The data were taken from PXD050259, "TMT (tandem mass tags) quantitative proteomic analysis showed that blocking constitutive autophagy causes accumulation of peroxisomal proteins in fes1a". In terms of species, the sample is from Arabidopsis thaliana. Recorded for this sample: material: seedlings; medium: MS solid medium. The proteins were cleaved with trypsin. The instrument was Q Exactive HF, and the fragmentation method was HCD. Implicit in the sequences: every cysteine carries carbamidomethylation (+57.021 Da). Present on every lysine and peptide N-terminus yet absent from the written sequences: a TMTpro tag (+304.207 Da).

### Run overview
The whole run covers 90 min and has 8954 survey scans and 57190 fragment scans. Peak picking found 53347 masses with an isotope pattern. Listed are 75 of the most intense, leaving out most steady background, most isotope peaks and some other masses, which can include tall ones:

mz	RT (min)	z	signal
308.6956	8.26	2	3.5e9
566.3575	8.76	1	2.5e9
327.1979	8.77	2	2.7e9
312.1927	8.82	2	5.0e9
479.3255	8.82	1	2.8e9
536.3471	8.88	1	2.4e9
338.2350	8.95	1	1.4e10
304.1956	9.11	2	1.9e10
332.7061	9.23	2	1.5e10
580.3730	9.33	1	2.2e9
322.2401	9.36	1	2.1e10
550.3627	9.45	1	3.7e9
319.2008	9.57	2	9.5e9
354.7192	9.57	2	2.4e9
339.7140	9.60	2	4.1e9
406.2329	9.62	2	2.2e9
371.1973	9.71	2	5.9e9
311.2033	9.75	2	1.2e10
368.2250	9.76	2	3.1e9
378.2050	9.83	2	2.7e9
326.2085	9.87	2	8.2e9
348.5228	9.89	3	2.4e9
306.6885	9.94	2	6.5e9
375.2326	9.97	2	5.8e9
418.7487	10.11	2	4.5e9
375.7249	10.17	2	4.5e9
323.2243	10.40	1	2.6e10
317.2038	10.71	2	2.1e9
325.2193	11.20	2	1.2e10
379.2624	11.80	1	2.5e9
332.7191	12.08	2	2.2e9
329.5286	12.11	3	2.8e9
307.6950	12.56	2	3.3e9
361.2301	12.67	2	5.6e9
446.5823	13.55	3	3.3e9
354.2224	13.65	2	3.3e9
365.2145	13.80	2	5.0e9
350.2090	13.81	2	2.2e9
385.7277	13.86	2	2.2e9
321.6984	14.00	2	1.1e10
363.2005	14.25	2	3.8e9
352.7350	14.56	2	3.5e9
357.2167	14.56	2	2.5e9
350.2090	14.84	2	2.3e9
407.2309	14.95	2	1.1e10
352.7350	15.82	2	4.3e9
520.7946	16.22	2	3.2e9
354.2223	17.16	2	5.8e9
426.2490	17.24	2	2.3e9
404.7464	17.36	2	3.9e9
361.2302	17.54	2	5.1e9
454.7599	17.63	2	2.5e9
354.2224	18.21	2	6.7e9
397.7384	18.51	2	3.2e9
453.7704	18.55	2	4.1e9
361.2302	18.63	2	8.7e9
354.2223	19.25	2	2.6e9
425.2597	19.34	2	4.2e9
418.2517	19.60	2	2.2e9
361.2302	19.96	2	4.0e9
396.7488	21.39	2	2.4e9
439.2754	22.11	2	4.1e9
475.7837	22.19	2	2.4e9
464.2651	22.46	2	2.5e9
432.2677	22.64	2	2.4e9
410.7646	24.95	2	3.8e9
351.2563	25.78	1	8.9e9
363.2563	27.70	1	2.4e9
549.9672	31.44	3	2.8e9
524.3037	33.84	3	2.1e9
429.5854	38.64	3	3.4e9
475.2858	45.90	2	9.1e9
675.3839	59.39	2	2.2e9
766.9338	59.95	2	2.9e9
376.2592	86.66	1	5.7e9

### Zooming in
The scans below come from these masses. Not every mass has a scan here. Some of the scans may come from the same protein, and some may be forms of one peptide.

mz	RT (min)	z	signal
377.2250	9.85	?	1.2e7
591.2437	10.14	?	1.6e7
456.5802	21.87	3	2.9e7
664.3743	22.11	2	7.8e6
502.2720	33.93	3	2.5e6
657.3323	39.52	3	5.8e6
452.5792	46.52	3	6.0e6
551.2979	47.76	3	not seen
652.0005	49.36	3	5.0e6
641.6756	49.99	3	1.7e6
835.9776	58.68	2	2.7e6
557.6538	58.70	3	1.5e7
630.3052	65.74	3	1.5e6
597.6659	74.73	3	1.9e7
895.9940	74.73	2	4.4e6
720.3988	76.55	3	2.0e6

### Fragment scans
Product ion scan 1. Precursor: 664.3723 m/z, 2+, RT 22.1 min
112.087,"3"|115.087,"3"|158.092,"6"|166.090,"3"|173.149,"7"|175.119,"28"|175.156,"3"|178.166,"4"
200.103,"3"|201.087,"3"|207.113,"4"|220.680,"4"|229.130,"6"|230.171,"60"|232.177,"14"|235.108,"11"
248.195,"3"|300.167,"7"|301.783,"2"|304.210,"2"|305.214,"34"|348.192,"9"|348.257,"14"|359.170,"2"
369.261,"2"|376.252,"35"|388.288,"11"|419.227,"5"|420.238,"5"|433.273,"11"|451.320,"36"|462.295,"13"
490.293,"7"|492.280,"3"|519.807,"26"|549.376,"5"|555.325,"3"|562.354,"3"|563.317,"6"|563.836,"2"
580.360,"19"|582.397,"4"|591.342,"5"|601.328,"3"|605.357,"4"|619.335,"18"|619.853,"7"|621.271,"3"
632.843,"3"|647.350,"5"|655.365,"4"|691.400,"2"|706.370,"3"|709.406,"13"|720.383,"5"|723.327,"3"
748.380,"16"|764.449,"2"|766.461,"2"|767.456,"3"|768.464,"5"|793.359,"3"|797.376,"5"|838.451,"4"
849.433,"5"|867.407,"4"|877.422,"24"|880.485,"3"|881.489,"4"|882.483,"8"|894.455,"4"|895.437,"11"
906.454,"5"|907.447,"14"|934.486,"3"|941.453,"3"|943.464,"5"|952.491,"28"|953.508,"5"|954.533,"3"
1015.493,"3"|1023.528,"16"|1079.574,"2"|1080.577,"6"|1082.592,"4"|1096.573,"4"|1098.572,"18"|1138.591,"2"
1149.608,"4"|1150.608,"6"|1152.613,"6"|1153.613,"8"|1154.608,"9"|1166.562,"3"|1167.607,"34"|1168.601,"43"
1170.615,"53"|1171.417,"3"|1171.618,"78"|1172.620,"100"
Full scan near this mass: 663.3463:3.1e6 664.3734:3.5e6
First choice: AGGEEEK, 0.99
Protein: Glutathione S-transferase U17 (GSTU17, Q9FUS8)
Peak labels:
intact tag	305.214
a1	348.257
b1	376.252
b2	433.273
y1	451.320
a3	462.295
b3	490.293
y2-H2O	562.354
y2	580.360
a4	591.342
b4-H2O	601.328
b4	619.335
prec-H2O(2+)	655.365
y3-H2O	691.400
y3	709.406
a5	720.383
b5	748.380
y4	838.451
a6	849.433
b6	877.422
y6-H2O	934.486
y6	952.491

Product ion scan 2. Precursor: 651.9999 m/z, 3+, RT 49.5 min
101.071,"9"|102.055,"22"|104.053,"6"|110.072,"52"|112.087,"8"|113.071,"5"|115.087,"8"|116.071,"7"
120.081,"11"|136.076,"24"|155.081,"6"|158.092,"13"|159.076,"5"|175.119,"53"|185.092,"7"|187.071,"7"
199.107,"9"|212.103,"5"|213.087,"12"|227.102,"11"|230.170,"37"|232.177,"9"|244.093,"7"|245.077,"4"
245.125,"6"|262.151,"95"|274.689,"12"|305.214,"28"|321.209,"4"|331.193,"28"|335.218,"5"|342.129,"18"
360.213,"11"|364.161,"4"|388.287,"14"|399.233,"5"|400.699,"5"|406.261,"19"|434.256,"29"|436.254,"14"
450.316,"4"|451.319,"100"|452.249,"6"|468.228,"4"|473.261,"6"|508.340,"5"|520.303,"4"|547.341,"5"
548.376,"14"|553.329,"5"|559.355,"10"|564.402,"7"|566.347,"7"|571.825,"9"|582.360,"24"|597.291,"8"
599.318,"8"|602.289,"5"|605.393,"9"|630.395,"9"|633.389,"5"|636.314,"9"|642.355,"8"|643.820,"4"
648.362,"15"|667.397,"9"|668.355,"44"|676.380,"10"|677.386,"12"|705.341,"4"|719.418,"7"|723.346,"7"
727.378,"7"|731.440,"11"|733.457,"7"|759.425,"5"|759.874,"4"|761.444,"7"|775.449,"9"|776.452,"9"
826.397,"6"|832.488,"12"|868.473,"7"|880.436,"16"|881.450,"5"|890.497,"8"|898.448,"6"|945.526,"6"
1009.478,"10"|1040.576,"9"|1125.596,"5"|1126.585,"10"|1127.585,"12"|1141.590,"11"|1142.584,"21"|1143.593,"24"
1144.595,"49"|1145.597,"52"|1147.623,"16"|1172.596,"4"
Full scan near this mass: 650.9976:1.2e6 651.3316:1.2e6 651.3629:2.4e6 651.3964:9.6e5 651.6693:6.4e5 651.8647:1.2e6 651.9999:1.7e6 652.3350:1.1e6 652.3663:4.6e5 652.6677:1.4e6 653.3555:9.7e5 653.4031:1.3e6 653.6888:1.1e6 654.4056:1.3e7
First choice: TFDPDEPEHMK, 0.99
Protein: NEDD8-activating enzyme E1 catalytic subunit (ECR1, O65041)
Peak labels:
Imm-E	102.055
Imm-M	104.053
Imm-H	110.072
Imm-F	120.081
intact tag	305.214
int(PDE)	342.129
y3(2+)	360.213
int(PEH)	364.161
b1	406.261
y1	451.319
y5(2+)	473.261
b2	553.329
y2	582.360
y8(2+)	643.820
b3	668.355
y3	719.418
b5	880.436
b6	1009.478

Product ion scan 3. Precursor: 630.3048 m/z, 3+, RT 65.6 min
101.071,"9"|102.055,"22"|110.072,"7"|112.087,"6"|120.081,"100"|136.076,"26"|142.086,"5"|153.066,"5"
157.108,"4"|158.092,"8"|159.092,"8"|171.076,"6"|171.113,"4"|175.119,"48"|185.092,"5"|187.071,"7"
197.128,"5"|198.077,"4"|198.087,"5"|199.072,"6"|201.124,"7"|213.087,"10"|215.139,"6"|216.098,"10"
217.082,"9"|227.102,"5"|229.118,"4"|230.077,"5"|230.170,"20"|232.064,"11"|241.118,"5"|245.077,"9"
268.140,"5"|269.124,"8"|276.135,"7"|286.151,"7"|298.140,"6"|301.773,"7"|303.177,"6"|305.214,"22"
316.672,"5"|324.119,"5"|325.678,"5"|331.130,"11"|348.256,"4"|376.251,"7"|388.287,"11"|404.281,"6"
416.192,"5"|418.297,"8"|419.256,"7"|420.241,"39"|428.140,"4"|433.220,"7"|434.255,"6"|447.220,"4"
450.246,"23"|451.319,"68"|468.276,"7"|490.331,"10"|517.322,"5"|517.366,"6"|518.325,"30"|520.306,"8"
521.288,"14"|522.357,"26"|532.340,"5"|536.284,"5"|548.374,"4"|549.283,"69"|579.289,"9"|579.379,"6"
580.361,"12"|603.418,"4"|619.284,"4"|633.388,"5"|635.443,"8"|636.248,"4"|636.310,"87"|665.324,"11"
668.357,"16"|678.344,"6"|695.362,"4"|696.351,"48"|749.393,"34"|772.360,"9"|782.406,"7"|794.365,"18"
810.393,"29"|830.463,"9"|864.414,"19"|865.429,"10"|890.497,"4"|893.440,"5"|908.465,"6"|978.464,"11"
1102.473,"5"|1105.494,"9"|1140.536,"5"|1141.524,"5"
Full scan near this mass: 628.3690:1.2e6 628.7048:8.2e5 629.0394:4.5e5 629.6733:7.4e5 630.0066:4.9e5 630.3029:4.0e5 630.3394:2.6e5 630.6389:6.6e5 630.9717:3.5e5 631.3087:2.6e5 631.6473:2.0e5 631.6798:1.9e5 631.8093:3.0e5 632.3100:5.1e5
First choice: DEFNTNDLGEFQR, 0.99
Protein: ARM repeat superfamily protein (At5g15680, F4KB73)
Peak labels:
Imm-Q	101.071
Imm-E	102.055
Imm-R-NH3	112.087
Imm-F	120.081
y1-H2O	157.108
y1-NH3	158.092
int(LG)	171.113
y1	175.119
int(GE)	187.071
int(NT-H2O)	198.087
int(DL-CO)	201.124
int(NT)	216.098
int(DL)	229.118
int(ND)	230.077
int(FQ)	276.135
y2-NH3	286.151
y2	303.177
intact tag	305.214
b1	420.241
y3-NH3	433.220
int(LGEF)	447.220
y3	450.246
a2	521.288
b2	549.283
y4	579.289
y5-NH3	619.284
y5	636.310
a3	668.357
b3-H2O	678.344
b3	696.351
y6	749.393
b4	810.393
y7	864.414
b5-H2O	893.440
y8	978.464

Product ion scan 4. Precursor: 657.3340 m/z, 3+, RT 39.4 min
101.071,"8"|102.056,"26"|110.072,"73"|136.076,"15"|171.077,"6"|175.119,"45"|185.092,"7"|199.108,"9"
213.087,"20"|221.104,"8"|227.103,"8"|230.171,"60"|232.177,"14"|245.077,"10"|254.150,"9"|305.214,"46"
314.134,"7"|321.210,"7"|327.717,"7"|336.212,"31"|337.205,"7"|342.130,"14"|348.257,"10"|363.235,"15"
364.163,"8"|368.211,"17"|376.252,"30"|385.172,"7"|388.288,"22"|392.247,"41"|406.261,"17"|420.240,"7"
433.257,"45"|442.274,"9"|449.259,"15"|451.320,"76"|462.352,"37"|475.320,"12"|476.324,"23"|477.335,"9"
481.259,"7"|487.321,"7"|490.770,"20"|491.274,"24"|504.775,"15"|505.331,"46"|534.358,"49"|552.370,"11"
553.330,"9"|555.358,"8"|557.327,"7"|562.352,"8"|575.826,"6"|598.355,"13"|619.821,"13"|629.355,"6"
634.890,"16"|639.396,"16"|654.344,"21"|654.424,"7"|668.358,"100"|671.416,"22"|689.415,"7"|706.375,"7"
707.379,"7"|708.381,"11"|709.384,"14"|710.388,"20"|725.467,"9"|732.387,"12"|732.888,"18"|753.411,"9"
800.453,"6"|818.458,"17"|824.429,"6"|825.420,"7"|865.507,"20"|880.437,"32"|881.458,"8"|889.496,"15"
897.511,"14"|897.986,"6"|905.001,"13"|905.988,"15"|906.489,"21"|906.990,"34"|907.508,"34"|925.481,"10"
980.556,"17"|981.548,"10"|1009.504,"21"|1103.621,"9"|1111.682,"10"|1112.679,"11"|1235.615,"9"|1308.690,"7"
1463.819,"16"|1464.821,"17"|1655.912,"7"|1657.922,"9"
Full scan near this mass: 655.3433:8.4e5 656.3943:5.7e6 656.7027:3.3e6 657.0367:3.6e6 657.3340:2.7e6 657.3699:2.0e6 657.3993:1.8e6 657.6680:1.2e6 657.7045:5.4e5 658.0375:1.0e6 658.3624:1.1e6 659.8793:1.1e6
Against scan 2, the neutral mass is about 16.00 Da heavier. Recurring here: scan 2's b1, b2, b3, b5 and y1. Shifted by that mass, divided by the ion's charge: scan 2's y2 to 598.355, y3(2+) to 368.211, y5(2+) to 481.259.
First choice: TFDPDEPEHM[+15.9949]K, 0.99
Protein: NEDD8-activating enzyme E1 catalytic subunit (ECR1, O65041)
Peak labels:
Imm-E	102.056
Imm-H	110.072
intact tag	305.214
y3-CH4SO(2+)	336.212
y3(2+)	368.211
b1	406.261
y5-CH4SO(2+)	449.259
y1	451.320
y5(2+)	481.259
y2-CH4SO	534.358
b2	553.330
y2	598.355
b3	668.358
y3-CH4SO	671.416
y4-CH4SO	800.453
b5	880.437
y5-CH4SO	897.511

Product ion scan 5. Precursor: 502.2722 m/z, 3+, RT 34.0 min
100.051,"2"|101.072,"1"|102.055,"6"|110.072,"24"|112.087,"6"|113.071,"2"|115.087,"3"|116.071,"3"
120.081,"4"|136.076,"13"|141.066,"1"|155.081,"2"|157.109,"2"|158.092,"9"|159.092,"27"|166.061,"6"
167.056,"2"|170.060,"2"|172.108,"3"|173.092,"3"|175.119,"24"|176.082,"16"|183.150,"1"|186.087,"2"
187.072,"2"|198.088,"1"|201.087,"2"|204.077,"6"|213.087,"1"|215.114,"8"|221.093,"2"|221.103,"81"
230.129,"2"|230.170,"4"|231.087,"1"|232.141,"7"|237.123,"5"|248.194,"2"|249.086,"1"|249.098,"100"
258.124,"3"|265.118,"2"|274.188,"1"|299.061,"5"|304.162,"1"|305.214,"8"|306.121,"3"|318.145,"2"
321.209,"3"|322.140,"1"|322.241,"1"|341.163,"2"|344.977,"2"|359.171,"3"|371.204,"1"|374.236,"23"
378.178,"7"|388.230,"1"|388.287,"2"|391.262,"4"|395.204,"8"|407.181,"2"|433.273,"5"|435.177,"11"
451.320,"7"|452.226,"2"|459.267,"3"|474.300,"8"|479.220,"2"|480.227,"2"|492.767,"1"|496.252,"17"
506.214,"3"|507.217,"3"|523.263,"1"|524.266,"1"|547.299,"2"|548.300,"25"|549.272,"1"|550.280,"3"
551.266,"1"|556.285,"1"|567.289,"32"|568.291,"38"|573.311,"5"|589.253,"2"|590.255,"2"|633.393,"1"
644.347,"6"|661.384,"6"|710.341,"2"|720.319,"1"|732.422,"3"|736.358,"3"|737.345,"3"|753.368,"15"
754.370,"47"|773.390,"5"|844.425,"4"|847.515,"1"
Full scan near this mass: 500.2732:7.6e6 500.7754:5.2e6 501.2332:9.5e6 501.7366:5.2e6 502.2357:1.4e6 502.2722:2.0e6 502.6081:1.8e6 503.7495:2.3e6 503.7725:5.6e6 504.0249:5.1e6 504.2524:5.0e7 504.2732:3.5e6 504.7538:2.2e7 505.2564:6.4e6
First choice: QDLAEANANVR, 0.90
Protein: Prefoldin subunit 6 (PFD6, Q2HIK4)
Peak labels:
Imm-Q	101.072
Imm-E	102.055
Imm-R-NH3	112.087
y1-H2O	157.109
y1-NH3	158.092
y1	175.119
y2	274.188
intact tag	305.214
y3-NH3	371.204
y3	388.230
b1	433.273
y4	459.267
b2	548.300
y5-NH3	556.285
y5	573.311
a3	633.393
y6	644.347
b3	661.384
b4	732.422
y7	773.390
y8	844.425

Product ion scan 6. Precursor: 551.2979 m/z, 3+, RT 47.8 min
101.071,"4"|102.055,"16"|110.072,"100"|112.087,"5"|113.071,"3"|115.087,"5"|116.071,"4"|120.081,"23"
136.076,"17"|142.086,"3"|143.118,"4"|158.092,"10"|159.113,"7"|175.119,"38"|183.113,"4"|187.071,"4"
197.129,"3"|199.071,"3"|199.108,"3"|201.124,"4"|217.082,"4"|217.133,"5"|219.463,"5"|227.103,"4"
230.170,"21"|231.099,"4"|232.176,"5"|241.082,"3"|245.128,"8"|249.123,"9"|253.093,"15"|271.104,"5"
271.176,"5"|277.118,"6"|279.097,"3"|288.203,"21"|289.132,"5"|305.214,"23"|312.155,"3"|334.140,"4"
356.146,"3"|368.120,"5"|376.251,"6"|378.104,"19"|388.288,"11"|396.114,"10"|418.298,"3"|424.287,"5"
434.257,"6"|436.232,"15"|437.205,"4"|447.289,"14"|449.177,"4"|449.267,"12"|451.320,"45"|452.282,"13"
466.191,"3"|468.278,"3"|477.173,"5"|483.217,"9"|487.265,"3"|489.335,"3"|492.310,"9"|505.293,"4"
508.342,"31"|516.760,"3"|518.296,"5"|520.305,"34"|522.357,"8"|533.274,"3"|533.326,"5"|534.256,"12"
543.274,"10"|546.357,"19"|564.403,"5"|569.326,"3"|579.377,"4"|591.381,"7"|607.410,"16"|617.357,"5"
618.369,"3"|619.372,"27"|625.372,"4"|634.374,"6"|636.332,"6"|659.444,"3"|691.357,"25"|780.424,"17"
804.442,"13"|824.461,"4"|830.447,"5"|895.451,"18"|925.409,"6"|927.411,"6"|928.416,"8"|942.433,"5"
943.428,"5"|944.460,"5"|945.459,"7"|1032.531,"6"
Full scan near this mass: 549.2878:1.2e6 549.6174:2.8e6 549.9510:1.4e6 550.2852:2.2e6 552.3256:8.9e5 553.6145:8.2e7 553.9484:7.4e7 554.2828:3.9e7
First choice: GSAVHDYVTEIR with an M+1 precursor, 0.99
Protein: L-gulonolactone oxidase 2 (GULLO2, Q6NQ66) (or a close relative)
Peak labels:
Imm-E	102.055
Imm-H	110.072
Imm-R-NH3	112.087
Imm-Y	136.076
y1-NH3	158.092
y1	175.119
y2-NH3	271.176
y2	288.203
intact tag	305.214
b6(2+)	436.232
b2	449.267
a3	492.310
y8(2+)	516.760
y4	518.296
b3	520.305
a4	591.381
y5	617.357
b4	619.372
y6	780.424
y7	895.451

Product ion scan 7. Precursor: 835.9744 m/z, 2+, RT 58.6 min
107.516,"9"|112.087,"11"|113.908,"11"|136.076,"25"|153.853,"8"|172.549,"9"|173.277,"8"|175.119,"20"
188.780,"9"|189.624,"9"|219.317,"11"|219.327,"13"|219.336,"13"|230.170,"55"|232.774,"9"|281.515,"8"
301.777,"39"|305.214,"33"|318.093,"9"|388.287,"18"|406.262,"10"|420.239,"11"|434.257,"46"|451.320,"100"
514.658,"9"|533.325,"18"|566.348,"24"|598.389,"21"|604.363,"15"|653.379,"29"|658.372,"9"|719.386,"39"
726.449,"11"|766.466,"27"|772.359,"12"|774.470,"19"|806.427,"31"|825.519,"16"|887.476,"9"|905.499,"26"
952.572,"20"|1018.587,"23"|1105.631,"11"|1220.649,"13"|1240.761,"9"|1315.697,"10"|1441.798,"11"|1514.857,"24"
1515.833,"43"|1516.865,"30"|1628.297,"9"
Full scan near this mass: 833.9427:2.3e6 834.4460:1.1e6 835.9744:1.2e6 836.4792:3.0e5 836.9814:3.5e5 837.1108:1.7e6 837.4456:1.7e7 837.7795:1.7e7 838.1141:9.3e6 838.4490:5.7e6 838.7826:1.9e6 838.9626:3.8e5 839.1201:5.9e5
First choice: EVADSVLSDK, 0.99
Protein: PsbP domain-containing protein 5, chloroplastic (PPD5, P82715)
Peak labels:
intact tag	305.214
a1	406.262
b1	434.257
y1	451.320
b2	533.325
y2	566.348
b3	604.363
y3	653.379
b4	719.386
y4	766.466
b5	806.427
b6-H2O	887.476
b6	905.499
y6	952.572
b7	1018.587
b9	1220.649

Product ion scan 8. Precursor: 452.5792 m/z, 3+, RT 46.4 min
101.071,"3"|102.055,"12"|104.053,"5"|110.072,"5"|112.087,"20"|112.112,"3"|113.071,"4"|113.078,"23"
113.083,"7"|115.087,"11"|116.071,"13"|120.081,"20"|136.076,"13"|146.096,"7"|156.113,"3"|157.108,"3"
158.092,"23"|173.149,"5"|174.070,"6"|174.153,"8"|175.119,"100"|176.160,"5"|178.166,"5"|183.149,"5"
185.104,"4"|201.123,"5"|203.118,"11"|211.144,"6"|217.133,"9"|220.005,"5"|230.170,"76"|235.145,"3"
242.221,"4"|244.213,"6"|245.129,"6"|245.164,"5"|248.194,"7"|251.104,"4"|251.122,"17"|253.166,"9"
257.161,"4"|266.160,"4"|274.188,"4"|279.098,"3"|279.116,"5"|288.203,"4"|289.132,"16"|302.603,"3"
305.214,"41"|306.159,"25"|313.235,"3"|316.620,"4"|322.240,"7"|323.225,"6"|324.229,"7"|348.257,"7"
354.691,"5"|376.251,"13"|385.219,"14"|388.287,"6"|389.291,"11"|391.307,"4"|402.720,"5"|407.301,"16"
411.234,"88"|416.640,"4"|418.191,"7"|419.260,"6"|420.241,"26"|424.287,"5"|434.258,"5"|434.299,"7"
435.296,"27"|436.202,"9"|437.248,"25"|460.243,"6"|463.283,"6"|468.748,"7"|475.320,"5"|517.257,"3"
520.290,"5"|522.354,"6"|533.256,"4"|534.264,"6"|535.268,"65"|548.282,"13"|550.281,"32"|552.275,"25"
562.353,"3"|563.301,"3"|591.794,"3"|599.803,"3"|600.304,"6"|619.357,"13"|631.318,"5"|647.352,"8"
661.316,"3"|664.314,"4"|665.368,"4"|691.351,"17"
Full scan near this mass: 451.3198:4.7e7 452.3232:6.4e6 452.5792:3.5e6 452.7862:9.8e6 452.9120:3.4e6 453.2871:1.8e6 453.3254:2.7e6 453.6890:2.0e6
First choice: DDIRDYVR, 0.99
Protein: NEDD8-activating enzyme E1 catalytic subunit (ECR1, O65041)
Peak labels:
Imm-R-NH3	112.087
Imm-Y	136.076
y1-H2O	157.108
y1-NH3	158.092
y1	175.119
y2-NH3	257.161
y2	274.188
intact tag	305.214
y5(2+)	354.691
int(DIR)	385.219
y6-NH3(2+)	402.720
y6(2+)	411.234
b1	420.241
y3	437.248
b5(2+)	460.243
y7(2+)	468.748
b2-H2O	517.257
b6-NH3(2+)	533.256
y4-H2O	534.264
b2	535.268
int(IRDY)	548.282
y4	552.275
y5-NH3	691.351

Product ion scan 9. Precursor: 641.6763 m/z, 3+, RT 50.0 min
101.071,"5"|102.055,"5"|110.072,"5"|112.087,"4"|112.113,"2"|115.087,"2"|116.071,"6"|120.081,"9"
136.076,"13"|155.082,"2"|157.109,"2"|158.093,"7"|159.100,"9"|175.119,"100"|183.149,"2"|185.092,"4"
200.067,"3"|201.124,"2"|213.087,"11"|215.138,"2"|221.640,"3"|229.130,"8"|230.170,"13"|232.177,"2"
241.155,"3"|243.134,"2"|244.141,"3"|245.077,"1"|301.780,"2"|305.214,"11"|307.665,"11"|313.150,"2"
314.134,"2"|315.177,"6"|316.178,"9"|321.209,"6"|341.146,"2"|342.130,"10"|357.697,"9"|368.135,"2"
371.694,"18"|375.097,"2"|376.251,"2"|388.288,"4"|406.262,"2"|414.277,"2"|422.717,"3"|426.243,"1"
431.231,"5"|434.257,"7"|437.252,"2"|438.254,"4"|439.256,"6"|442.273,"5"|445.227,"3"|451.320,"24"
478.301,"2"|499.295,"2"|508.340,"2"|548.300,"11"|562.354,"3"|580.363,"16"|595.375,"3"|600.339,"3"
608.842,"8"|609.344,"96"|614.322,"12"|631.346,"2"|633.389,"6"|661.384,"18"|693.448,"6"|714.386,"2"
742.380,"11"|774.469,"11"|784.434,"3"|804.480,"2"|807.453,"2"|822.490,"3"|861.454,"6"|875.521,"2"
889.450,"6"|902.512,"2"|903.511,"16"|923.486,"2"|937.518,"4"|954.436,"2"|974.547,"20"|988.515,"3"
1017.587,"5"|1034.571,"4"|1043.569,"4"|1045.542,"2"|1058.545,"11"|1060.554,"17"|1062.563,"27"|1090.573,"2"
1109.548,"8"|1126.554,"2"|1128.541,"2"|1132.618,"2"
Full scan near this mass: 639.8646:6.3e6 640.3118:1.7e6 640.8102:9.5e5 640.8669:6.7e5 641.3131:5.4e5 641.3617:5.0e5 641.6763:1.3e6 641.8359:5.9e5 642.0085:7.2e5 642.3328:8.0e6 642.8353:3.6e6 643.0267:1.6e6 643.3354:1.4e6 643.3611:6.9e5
First choice: HGDQFPDEIEK, 0.99
Protein: ARM repeat superfamily protein (At5g15680, F4KB73)
Peak labels:
Imm-Q	101.071
Imm-E	102.055
Imm-H	110.072
Imm-F	120.081
b1(2+)	221.640
intact tag	305.214
b3(2+)	307.665
b4(2+)	371.694
a1	414.277
b1	442.273
b5(2+)	445.227
y1	451.320
b2	499.295
y2-H2O	562.354
y2	580.363
b3	614.322
y3	693.448
a4	714.386
b4	742.380
y4-H2O	804.480
y4	822.490
a5	861.454
b5	889.450
y5	937.518
y6	1034.571

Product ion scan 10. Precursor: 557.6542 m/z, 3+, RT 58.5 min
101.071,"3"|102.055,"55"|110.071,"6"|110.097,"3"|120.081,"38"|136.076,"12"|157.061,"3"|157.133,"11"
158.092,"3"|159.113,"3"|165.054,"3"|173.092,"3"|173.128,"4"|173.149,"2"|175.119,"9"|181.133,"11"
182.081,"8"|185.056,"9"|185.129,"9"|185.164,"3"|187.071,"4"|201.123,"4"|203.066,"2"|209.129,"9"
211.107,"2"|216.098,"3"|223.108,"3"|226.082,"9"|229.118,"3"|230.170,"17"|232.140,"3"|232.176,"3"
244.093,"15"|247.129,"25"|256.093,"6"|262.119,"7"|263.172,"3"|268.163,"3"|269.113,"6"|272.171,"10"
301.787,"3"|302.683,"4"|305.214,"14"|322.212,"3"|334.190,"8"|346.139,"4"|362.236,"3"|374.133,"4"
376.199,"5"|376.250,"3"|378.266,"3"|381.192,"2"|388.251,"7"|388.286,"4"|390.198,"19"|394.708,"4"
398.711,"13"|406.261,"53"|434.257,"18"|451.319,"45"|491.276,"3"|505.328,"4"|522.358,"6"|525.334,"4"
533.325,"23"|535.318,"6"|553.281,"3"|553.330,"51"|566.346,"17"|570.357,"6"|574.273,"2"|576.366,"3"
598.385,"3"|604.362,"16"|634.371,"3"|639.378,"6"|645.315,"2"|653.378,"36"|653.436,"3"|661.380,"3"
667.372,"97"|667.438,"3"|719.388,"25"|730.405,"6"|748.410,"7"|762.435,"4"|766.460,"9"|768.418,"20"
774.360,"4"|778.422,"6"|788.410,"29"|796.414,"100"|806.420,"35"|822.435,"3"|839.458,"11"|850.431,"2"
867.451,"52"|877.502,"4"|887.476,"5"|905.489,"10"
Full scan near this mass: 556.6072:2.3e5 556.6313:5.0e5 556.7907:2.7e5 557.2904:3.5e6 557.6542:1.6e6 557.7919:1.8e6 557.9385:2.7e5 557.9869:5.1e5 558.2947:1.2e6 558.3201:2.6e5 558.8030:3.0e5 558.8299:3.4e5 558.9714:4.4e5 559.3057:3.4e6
Same neutral mass as scan 7, in a different charge state and at about the same time. The peaks in common include scan 7's b3, b4, b5, b6, y1, y2, y3 and y4.
First choice: EVADSVLSDK, 0.99
Protein: PsbP domain-containing protein 5, chloroplastic (PPD5, P82715)
Peak labels:
Imm-E	102.055
intact tag	305.214
a1	406.261
b1	434.257
y1	451.319
a2	505.328
b2	533.325
y2	566.346
a3	576.366
b3	604.362
y3	653.378
b4	719.388
y4	766.460
a5	778.422
b5-H2O	788.410
b5	806.420
b6-H2O	887.476
b6	905.489

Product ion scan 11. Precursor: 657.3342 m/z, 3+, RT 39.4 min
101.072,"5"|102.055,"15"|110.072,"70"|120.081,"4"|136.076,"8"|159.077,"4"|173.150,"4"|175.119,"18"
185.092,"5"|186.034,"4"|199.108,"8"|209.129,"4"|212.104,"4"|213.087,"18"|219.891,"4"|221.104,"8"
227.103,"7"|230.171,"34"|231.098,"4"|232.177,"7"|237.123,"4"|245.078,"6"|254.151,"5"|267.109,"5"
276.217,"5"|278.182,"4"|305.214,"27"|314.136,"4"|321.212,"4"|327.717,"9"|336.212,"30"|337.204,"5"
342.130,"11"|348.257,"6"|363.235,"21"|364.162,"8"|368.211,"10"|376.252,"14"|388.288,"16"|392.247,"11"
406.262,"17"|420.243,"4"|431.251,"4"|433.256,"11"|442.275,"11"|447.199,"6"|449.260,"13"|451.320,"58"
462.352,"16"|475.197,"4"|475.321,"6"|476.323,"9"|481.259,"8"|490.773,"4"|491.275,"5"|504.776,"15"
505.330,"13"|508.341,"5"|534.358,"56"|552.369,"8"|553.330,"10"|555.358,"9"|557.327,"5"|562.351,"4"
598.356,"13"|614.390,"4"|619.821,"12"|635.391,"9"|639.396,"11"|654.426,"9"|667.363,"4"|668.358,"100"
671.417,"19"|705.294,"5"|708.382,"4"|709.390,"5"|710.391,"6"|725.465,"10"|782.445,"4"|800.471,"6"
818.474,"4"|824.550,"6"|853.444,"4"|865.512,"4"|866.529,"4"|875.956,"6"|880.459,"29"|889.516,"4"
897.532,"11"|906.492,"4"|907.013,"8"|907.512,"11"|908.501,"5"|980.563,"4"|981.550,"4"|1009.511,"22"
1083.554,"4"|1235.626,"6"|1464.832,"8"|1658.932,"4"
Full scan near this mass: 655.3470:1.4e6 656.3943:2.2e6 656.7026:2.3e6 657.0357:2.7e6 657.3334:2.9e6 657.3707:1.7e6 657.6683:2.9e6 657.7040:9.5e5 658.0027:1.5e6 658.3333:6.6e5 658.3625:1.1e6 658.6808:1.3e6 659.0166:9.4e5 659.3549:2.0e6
The same precursor as scan 4 and at about the same time. Recurring here: that scan's b1, b2, b3, y1, y2, y3(2+) and y5(2+).
First choice: TFDPDEPEHM[+15.9949]K, 0.99
Protein: NEDD8-activating enzyme E1 catalytic subunit (ECR1, O65041)
Peak labels:
Imm-E	102.055
Imm-H	110.072
Imm-F	120.081
intact tag	305.214
y3-CH4SO(2+)	336.212
int(PDE)	342.130
int(PEH)	364.162
y3(2+)	368.211
b1	406.262
y5-CH4SO(2+)	449.260
y1	451.320
y5(2+)	481.259
y2-CH4SO	534.358
b2	553.330
y2	598.356
b3	668.358
y3-CH4SO	671.417

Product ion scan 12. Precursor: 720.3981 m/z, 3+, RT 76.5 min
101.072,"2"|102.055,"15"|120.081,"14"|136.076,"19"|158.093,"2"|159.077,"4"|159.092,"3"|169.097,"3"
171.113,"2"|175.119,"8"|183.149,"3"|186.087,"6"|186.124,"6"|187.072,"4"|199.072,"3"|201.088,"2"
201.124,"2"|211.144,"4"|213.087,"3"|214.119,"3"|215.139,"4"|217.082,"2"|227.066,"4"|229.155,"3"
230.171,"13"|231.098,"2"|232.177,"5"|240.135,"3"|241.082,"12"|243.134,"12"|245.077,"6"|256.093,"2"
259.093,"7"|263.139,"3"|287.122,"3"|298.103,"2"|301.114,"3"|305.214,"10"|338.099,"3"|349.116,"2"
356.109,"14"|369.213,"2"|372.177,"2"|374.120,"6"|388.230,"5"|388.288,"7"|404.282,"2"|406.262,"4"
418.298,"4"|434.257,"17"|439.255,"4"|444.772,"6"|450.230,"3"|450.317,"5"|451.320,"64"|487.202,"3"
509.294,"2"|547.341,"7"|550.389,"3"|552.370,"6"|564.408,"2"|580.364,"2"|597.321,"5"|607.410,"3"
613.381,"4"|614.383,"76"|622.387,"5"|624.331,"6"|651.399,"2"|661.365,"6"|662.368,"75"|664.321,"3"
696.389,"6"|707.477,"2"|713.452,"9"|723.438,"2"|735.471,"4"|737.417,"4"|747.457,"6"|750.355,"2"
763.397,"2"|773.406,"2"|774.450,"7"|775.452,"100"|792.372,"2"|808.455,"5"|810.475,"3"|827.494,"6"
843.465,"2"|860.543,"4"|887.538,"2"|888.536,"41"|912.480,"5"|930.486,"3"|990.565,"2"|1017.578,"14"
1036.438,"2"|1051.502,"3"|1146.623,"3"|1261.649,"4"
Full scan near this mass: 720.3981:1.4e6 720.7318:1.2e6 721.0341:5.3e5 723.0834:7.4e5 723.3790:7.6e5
First choice: ELDLLEEDANVYK, 0.99
Protein: Prefoldin subunit 6 (PFD6, Q2HIK4)
Peak labels:
Imm-E	102.055
Imm-Y	136.076
int(AN-CO)	158.093
int(DA-CO)	159.077
int(AN)	186.087
int(NV-CO)	186.124
int(DA)	187.072
int(NV)	214.119
int(LE-CO)	215.139
int(ED-CO)	217.082
int(ED-H2O)	227.066
int(EE-CO)	231.098
int(EE-H2O)	241.082
int(LE)	243.134
int(ED)	245.077
int(EE)	259.093
int(VY)	263.139
int(DAN)	301.114
intact tag	305.214
int(EED-H2O)	356.109
int(LEE)	372.177
int(EED)	374.120
a1	406.262
b1	434.257
y1	451.320
int(LEED)	487.202
b2	547.341
y2	614.383
b3	662.368
y3	713.452
a4	747.457
b4	775.452
y4-NH3	810.475
y4	827.494
a5	860.543
b5	888.536
b6	1017.578
b7	1146.623
b8	1261.649

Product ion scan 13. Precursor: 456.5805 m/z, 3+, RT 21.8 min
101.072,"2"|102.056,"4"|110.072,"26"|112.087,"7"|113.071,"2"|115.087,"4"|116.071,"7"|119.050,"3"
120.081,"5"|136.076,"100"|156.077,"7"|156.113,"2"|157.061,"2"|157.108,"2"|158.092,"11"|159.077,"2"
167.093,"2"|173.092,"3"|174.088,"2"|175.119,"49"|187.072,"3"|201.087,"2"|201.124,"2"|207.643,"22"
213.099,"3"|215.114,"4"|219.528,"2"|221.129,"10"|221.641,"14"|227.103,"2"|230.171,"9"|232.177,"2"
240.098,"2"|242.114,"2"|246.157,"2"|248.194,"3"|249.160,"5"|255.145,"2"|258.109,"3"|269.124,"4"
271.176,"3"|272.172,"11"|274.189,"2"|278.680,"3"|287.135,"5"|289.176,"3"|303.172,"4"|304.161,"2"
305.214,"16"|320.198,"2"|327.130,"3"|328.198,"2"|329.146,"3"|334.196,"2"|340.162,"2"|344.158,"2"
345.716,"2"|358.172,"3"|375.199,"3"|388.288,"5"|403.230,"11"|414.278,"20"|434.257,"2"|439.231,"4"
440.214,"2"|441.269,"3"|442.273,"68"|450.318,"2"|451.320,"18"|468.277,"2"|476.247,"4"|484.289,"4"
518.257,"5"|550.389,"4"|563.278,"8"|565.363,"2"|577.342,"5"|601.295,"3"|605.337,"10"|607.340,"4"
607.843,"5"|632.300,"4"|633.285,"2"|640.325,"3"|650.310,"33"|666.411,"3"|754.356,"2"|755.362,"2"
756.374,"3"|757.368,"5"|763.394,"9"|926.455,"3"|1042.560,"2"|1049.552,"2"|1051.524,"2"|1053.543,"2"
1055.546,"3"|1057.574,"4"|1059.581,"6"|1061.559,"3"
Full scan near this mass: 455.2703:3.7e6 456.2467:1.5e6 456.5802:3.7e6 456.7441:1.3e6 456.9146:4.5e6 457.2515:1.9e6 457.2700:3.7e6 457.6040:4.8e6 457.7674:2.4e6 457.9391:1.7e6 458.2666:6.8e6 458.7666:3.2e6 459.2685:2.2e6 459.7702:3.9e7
First choice: HYISSTAER, 0.99
Protein: PsbP domain-containing protein 5, chloroplastic (PPD5, P82715)
Peak labels:
Imm-E	102.056
Imm-H	110.072
Imm-R-NH3	112.087
Imm-Y	136.076
y1-H2O	157.108
y1-NH3	158.092
int(TA)	173.092
y1	175.119
int(AE)	201.087
int(IS)	201.124
b1(2+)	221.641
y2-NH3	287.135
b2(2+)	303.172
y2	304.161
intact tag	305.214
y3-NH3	358.172
y3	375.199
b4(2+)	403.230
a1	414.278
b1	442.273
y4	476.247
y5	563.278
a2	577.342
b2	605.337
y6-H2O	632.300
y6-NH3	633.285
y6	650.310
y7	763.394
y8	926.455

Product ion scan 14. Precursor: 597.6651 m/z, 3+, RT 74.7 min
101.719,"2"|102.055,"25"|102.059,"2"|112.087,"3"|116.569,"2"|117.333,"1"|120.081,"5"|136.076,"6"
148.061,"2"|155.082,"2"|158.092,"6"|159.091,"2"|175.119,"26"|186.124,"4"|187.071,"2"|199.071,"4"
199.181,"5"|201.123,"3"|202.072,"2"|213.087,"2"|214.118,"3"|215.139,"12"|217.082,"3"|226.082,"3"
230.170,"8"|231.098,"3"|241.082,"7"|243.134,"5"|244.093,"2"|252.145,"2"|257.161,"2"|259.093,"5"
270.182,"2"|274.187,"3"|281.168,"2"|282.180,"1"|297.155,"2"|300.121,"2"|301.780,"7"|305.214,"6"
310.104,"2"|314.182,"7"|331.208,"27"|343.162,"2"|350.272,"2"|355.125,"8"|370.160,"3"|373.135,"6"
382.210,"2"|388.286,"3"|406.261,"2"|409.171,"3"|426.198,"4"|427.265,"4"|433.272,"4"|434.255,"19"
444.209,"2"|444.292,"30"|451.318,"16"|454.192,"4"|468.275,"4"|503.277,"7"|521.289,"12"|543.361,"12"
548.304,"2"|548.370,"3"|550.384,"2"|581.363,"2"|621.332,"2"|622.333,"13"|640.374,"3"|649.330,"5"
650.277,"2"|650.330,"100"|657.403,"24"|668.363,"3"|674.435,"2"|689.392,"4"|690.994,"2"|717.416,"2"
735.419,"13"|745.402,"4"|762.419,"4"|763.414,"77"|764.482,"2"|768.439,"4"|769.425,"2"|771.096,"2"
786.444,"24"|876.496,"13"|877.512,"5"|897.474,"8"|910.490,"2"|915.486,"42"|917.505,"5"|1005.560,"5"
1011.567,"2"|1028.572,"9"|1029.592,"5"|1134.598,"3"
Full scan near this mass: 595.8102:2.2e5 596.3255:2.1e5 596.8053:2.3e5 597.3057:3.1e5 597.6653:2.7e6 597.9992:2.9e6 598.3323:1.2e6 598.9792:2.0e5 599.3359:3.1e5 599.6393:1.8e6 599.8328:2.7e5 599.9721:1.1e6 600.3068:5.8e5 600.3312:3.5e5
First choice: ESELIEENVLGVR, 0.99
Protein: Isopentenyl-diphosphate Delta-isomerase I, chloroplastic (IPP1, Q38929)
Peak labels:
Imm-E	102.055
Imm-R-NH3	112.087
y1-NH3	158.092
y1	175.119
int(NV-CO)	186.124
int(SE-H2O)	199.071
int(NV)	214.118
int(EL-CO)	215.139
int(SE)	217.082
int(EN-H2O)	226.082
int(EE-CO)	231.098
int(EE-H2O)	241.082
int(EL)	243.134
int(EN)	244.093
y2-NH3	257.161
int(EE)	259.093
int(VLG)	270.182
y2	274.187
intact tag	305.214
y3-NH3	314.182
y3	331.208
int(ENV)	343.162
int(EEN-H2O)	355.125
int(EEN)	373.135
a1	406.261
y4-NH3	427.265
b1	434.255
y4	444.292
b2-H2O	503.277
b2	521.289
y5	543.361
a3	622.333
y6-NH3	640.374
b3	650.330
y6	657.403
a4	735.419
b4-H2O	745.402
b4	763.414
y7-H2O	768.439
y7-NH3	769.425
y7	786.444
b5	876.496
y8-H2O	897.474
y8	915.486
y9	1028.572

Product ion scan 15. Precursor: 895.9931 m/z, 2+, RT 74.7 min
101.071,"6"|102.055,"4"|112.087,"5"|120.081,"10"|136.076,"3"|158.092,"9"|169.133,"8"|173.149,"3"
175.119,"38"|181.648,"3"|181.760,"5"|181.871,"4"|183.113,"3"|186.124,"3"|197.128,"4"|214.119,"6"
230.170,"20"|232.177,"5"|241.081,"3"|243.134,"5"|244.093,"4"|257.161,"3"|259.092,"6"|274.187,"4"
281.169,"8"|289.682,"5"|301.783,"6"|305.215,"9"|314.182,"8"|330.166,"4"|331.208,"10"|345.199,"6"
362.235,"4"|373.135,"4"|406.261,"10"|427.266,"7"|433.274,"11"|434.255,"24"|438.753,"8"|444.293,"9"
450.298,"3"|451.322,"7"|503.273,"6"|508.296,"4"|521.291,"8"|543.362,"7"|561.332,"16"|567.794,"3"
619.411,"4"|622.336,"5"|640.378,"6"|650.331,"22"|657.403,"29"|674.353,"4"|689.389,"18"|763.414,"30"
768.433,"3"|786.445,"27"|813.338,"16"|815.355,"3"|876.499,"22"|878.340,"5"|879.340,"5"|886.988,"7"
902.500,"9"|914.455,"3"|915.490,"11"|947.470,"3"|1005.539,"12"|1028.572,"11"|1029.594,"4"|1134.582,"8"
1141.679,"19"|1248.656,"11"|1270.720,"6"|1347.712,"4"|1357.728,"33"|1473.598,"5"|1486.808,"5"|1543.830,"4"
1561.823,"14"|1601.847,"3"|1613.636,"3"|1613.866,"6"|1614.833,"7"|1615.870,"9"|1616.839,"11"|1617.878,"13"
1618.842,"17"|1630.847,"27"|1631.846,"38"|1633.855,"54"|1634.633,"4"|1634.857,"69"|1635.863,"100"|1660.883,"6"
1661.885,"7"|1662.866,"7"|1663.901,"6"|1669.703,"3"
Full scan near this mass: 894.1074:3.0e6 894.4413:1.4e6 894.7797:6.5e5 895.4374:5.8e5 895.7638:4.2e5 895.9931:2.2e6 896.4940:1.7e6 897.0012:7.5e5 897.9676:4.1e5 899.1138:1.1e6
Same neutral mass as scan 14, in a different charge state and at about the same time. Shared peaks include that scan's y2, y3, y4, y5, y6, y7, y8 and y9.
First choice: ESELIEENVLGVR, 0.99
Protein: Isopentenyl-diphosphate Delta-isomerase I, chloroplastic (IPP1, Q38929)
Peak labels:
Imm-E	102.055
Imm-R-NH3	112.087
y1-NH3	158.092
y1	175.119
y2-NH3	257.161
y2	274.187
intact tag	305.215
y3-NH3	314.182
int(SEL)	330.166
y3	331.208
int(EEN)	373.135
a1	406.261
y4-NH3	427.266
b1	434.255
y4	444.293
b2-H2O	503.273
b2	521.291
y5	543.362
a3	622.336
y6-NH3	640.378
b3	650.331
y6	657.403
b4	763.414
y7-H2O	768.433
y7	786.445
b5	876.499
prec-H2O(2+)	886.988
y8	915.490
b6	1005.539
y9	1028.572
b7	1134.582
y12	1357.728

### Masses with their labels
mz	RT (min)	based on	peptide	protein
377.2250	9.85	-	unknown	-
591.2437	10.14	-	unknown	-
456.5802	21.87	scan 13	HYISSTAER	PPD5
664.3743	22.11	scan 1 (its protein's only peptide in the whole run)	AGGEEEK	GSTU17 (rests on one peptide)
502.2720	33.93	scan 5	QDLAEANANVR	PFD6
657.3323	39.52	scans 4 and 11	TFDPDEPEHM[+15.9949]K	ECR1
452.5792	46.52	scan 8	DDIRDYVR	ECR1
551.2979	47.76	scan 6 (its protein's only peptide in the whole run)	GSAVHDYVTEIR with an M+1 precursor	GULLO2 (or a close relative) (rests on one peptide)
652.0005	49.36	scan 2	TFDPDEPEHMK	ECR1
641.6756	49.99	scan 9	HGDQFPDEIEK	ARM repeat superfamily protein (F4KB73)
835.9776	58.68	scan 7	EVADSVLSDK	PPD5
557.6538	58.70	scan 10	EVADSVLSDK	PPD5
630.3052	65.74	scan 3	DEFNTNDLGEFQR	ARM repeat superfamily protein (F4KB73)
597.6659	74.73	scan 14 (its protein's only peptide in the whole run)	ESELIEENVLGVR	IPP1 (rests on one peptide)
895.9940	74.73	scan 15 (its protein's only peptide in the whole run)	ESELIEENVLGVR	IPP1 (rests on one peptide)
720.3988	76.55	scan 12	ELDLLEEDANVYK	PFD6

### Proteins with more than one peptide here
- Scans 2, 4, 8 and 11: 2 peptides of NEDD8-activating enzyme E1 catalytic subunit (ECR1, O65041). These scans cover residues 41-48 and 244-254 of its 454 residues.
- Scans 3 and 9: 2 peptides of ARM repeat superfamily protein (At5g15680, F4KB73). These scans cover residues 1297-1307 and 1817-1829 of its 2153 residues.
- Scans 5 and 12: 2 peptides of Prefoldin subunit 6 (PFD6, Q2HIK4). These scans cover residues 50-62 and 71-81 of its 129 residues.
- Scans 7, 10 and 13: 2 peptides of PsbP domain-containing protein 5, chloroplastic (PPD5, P82715). These scans cover residues 178-187 and 239-247 of its 297 residues.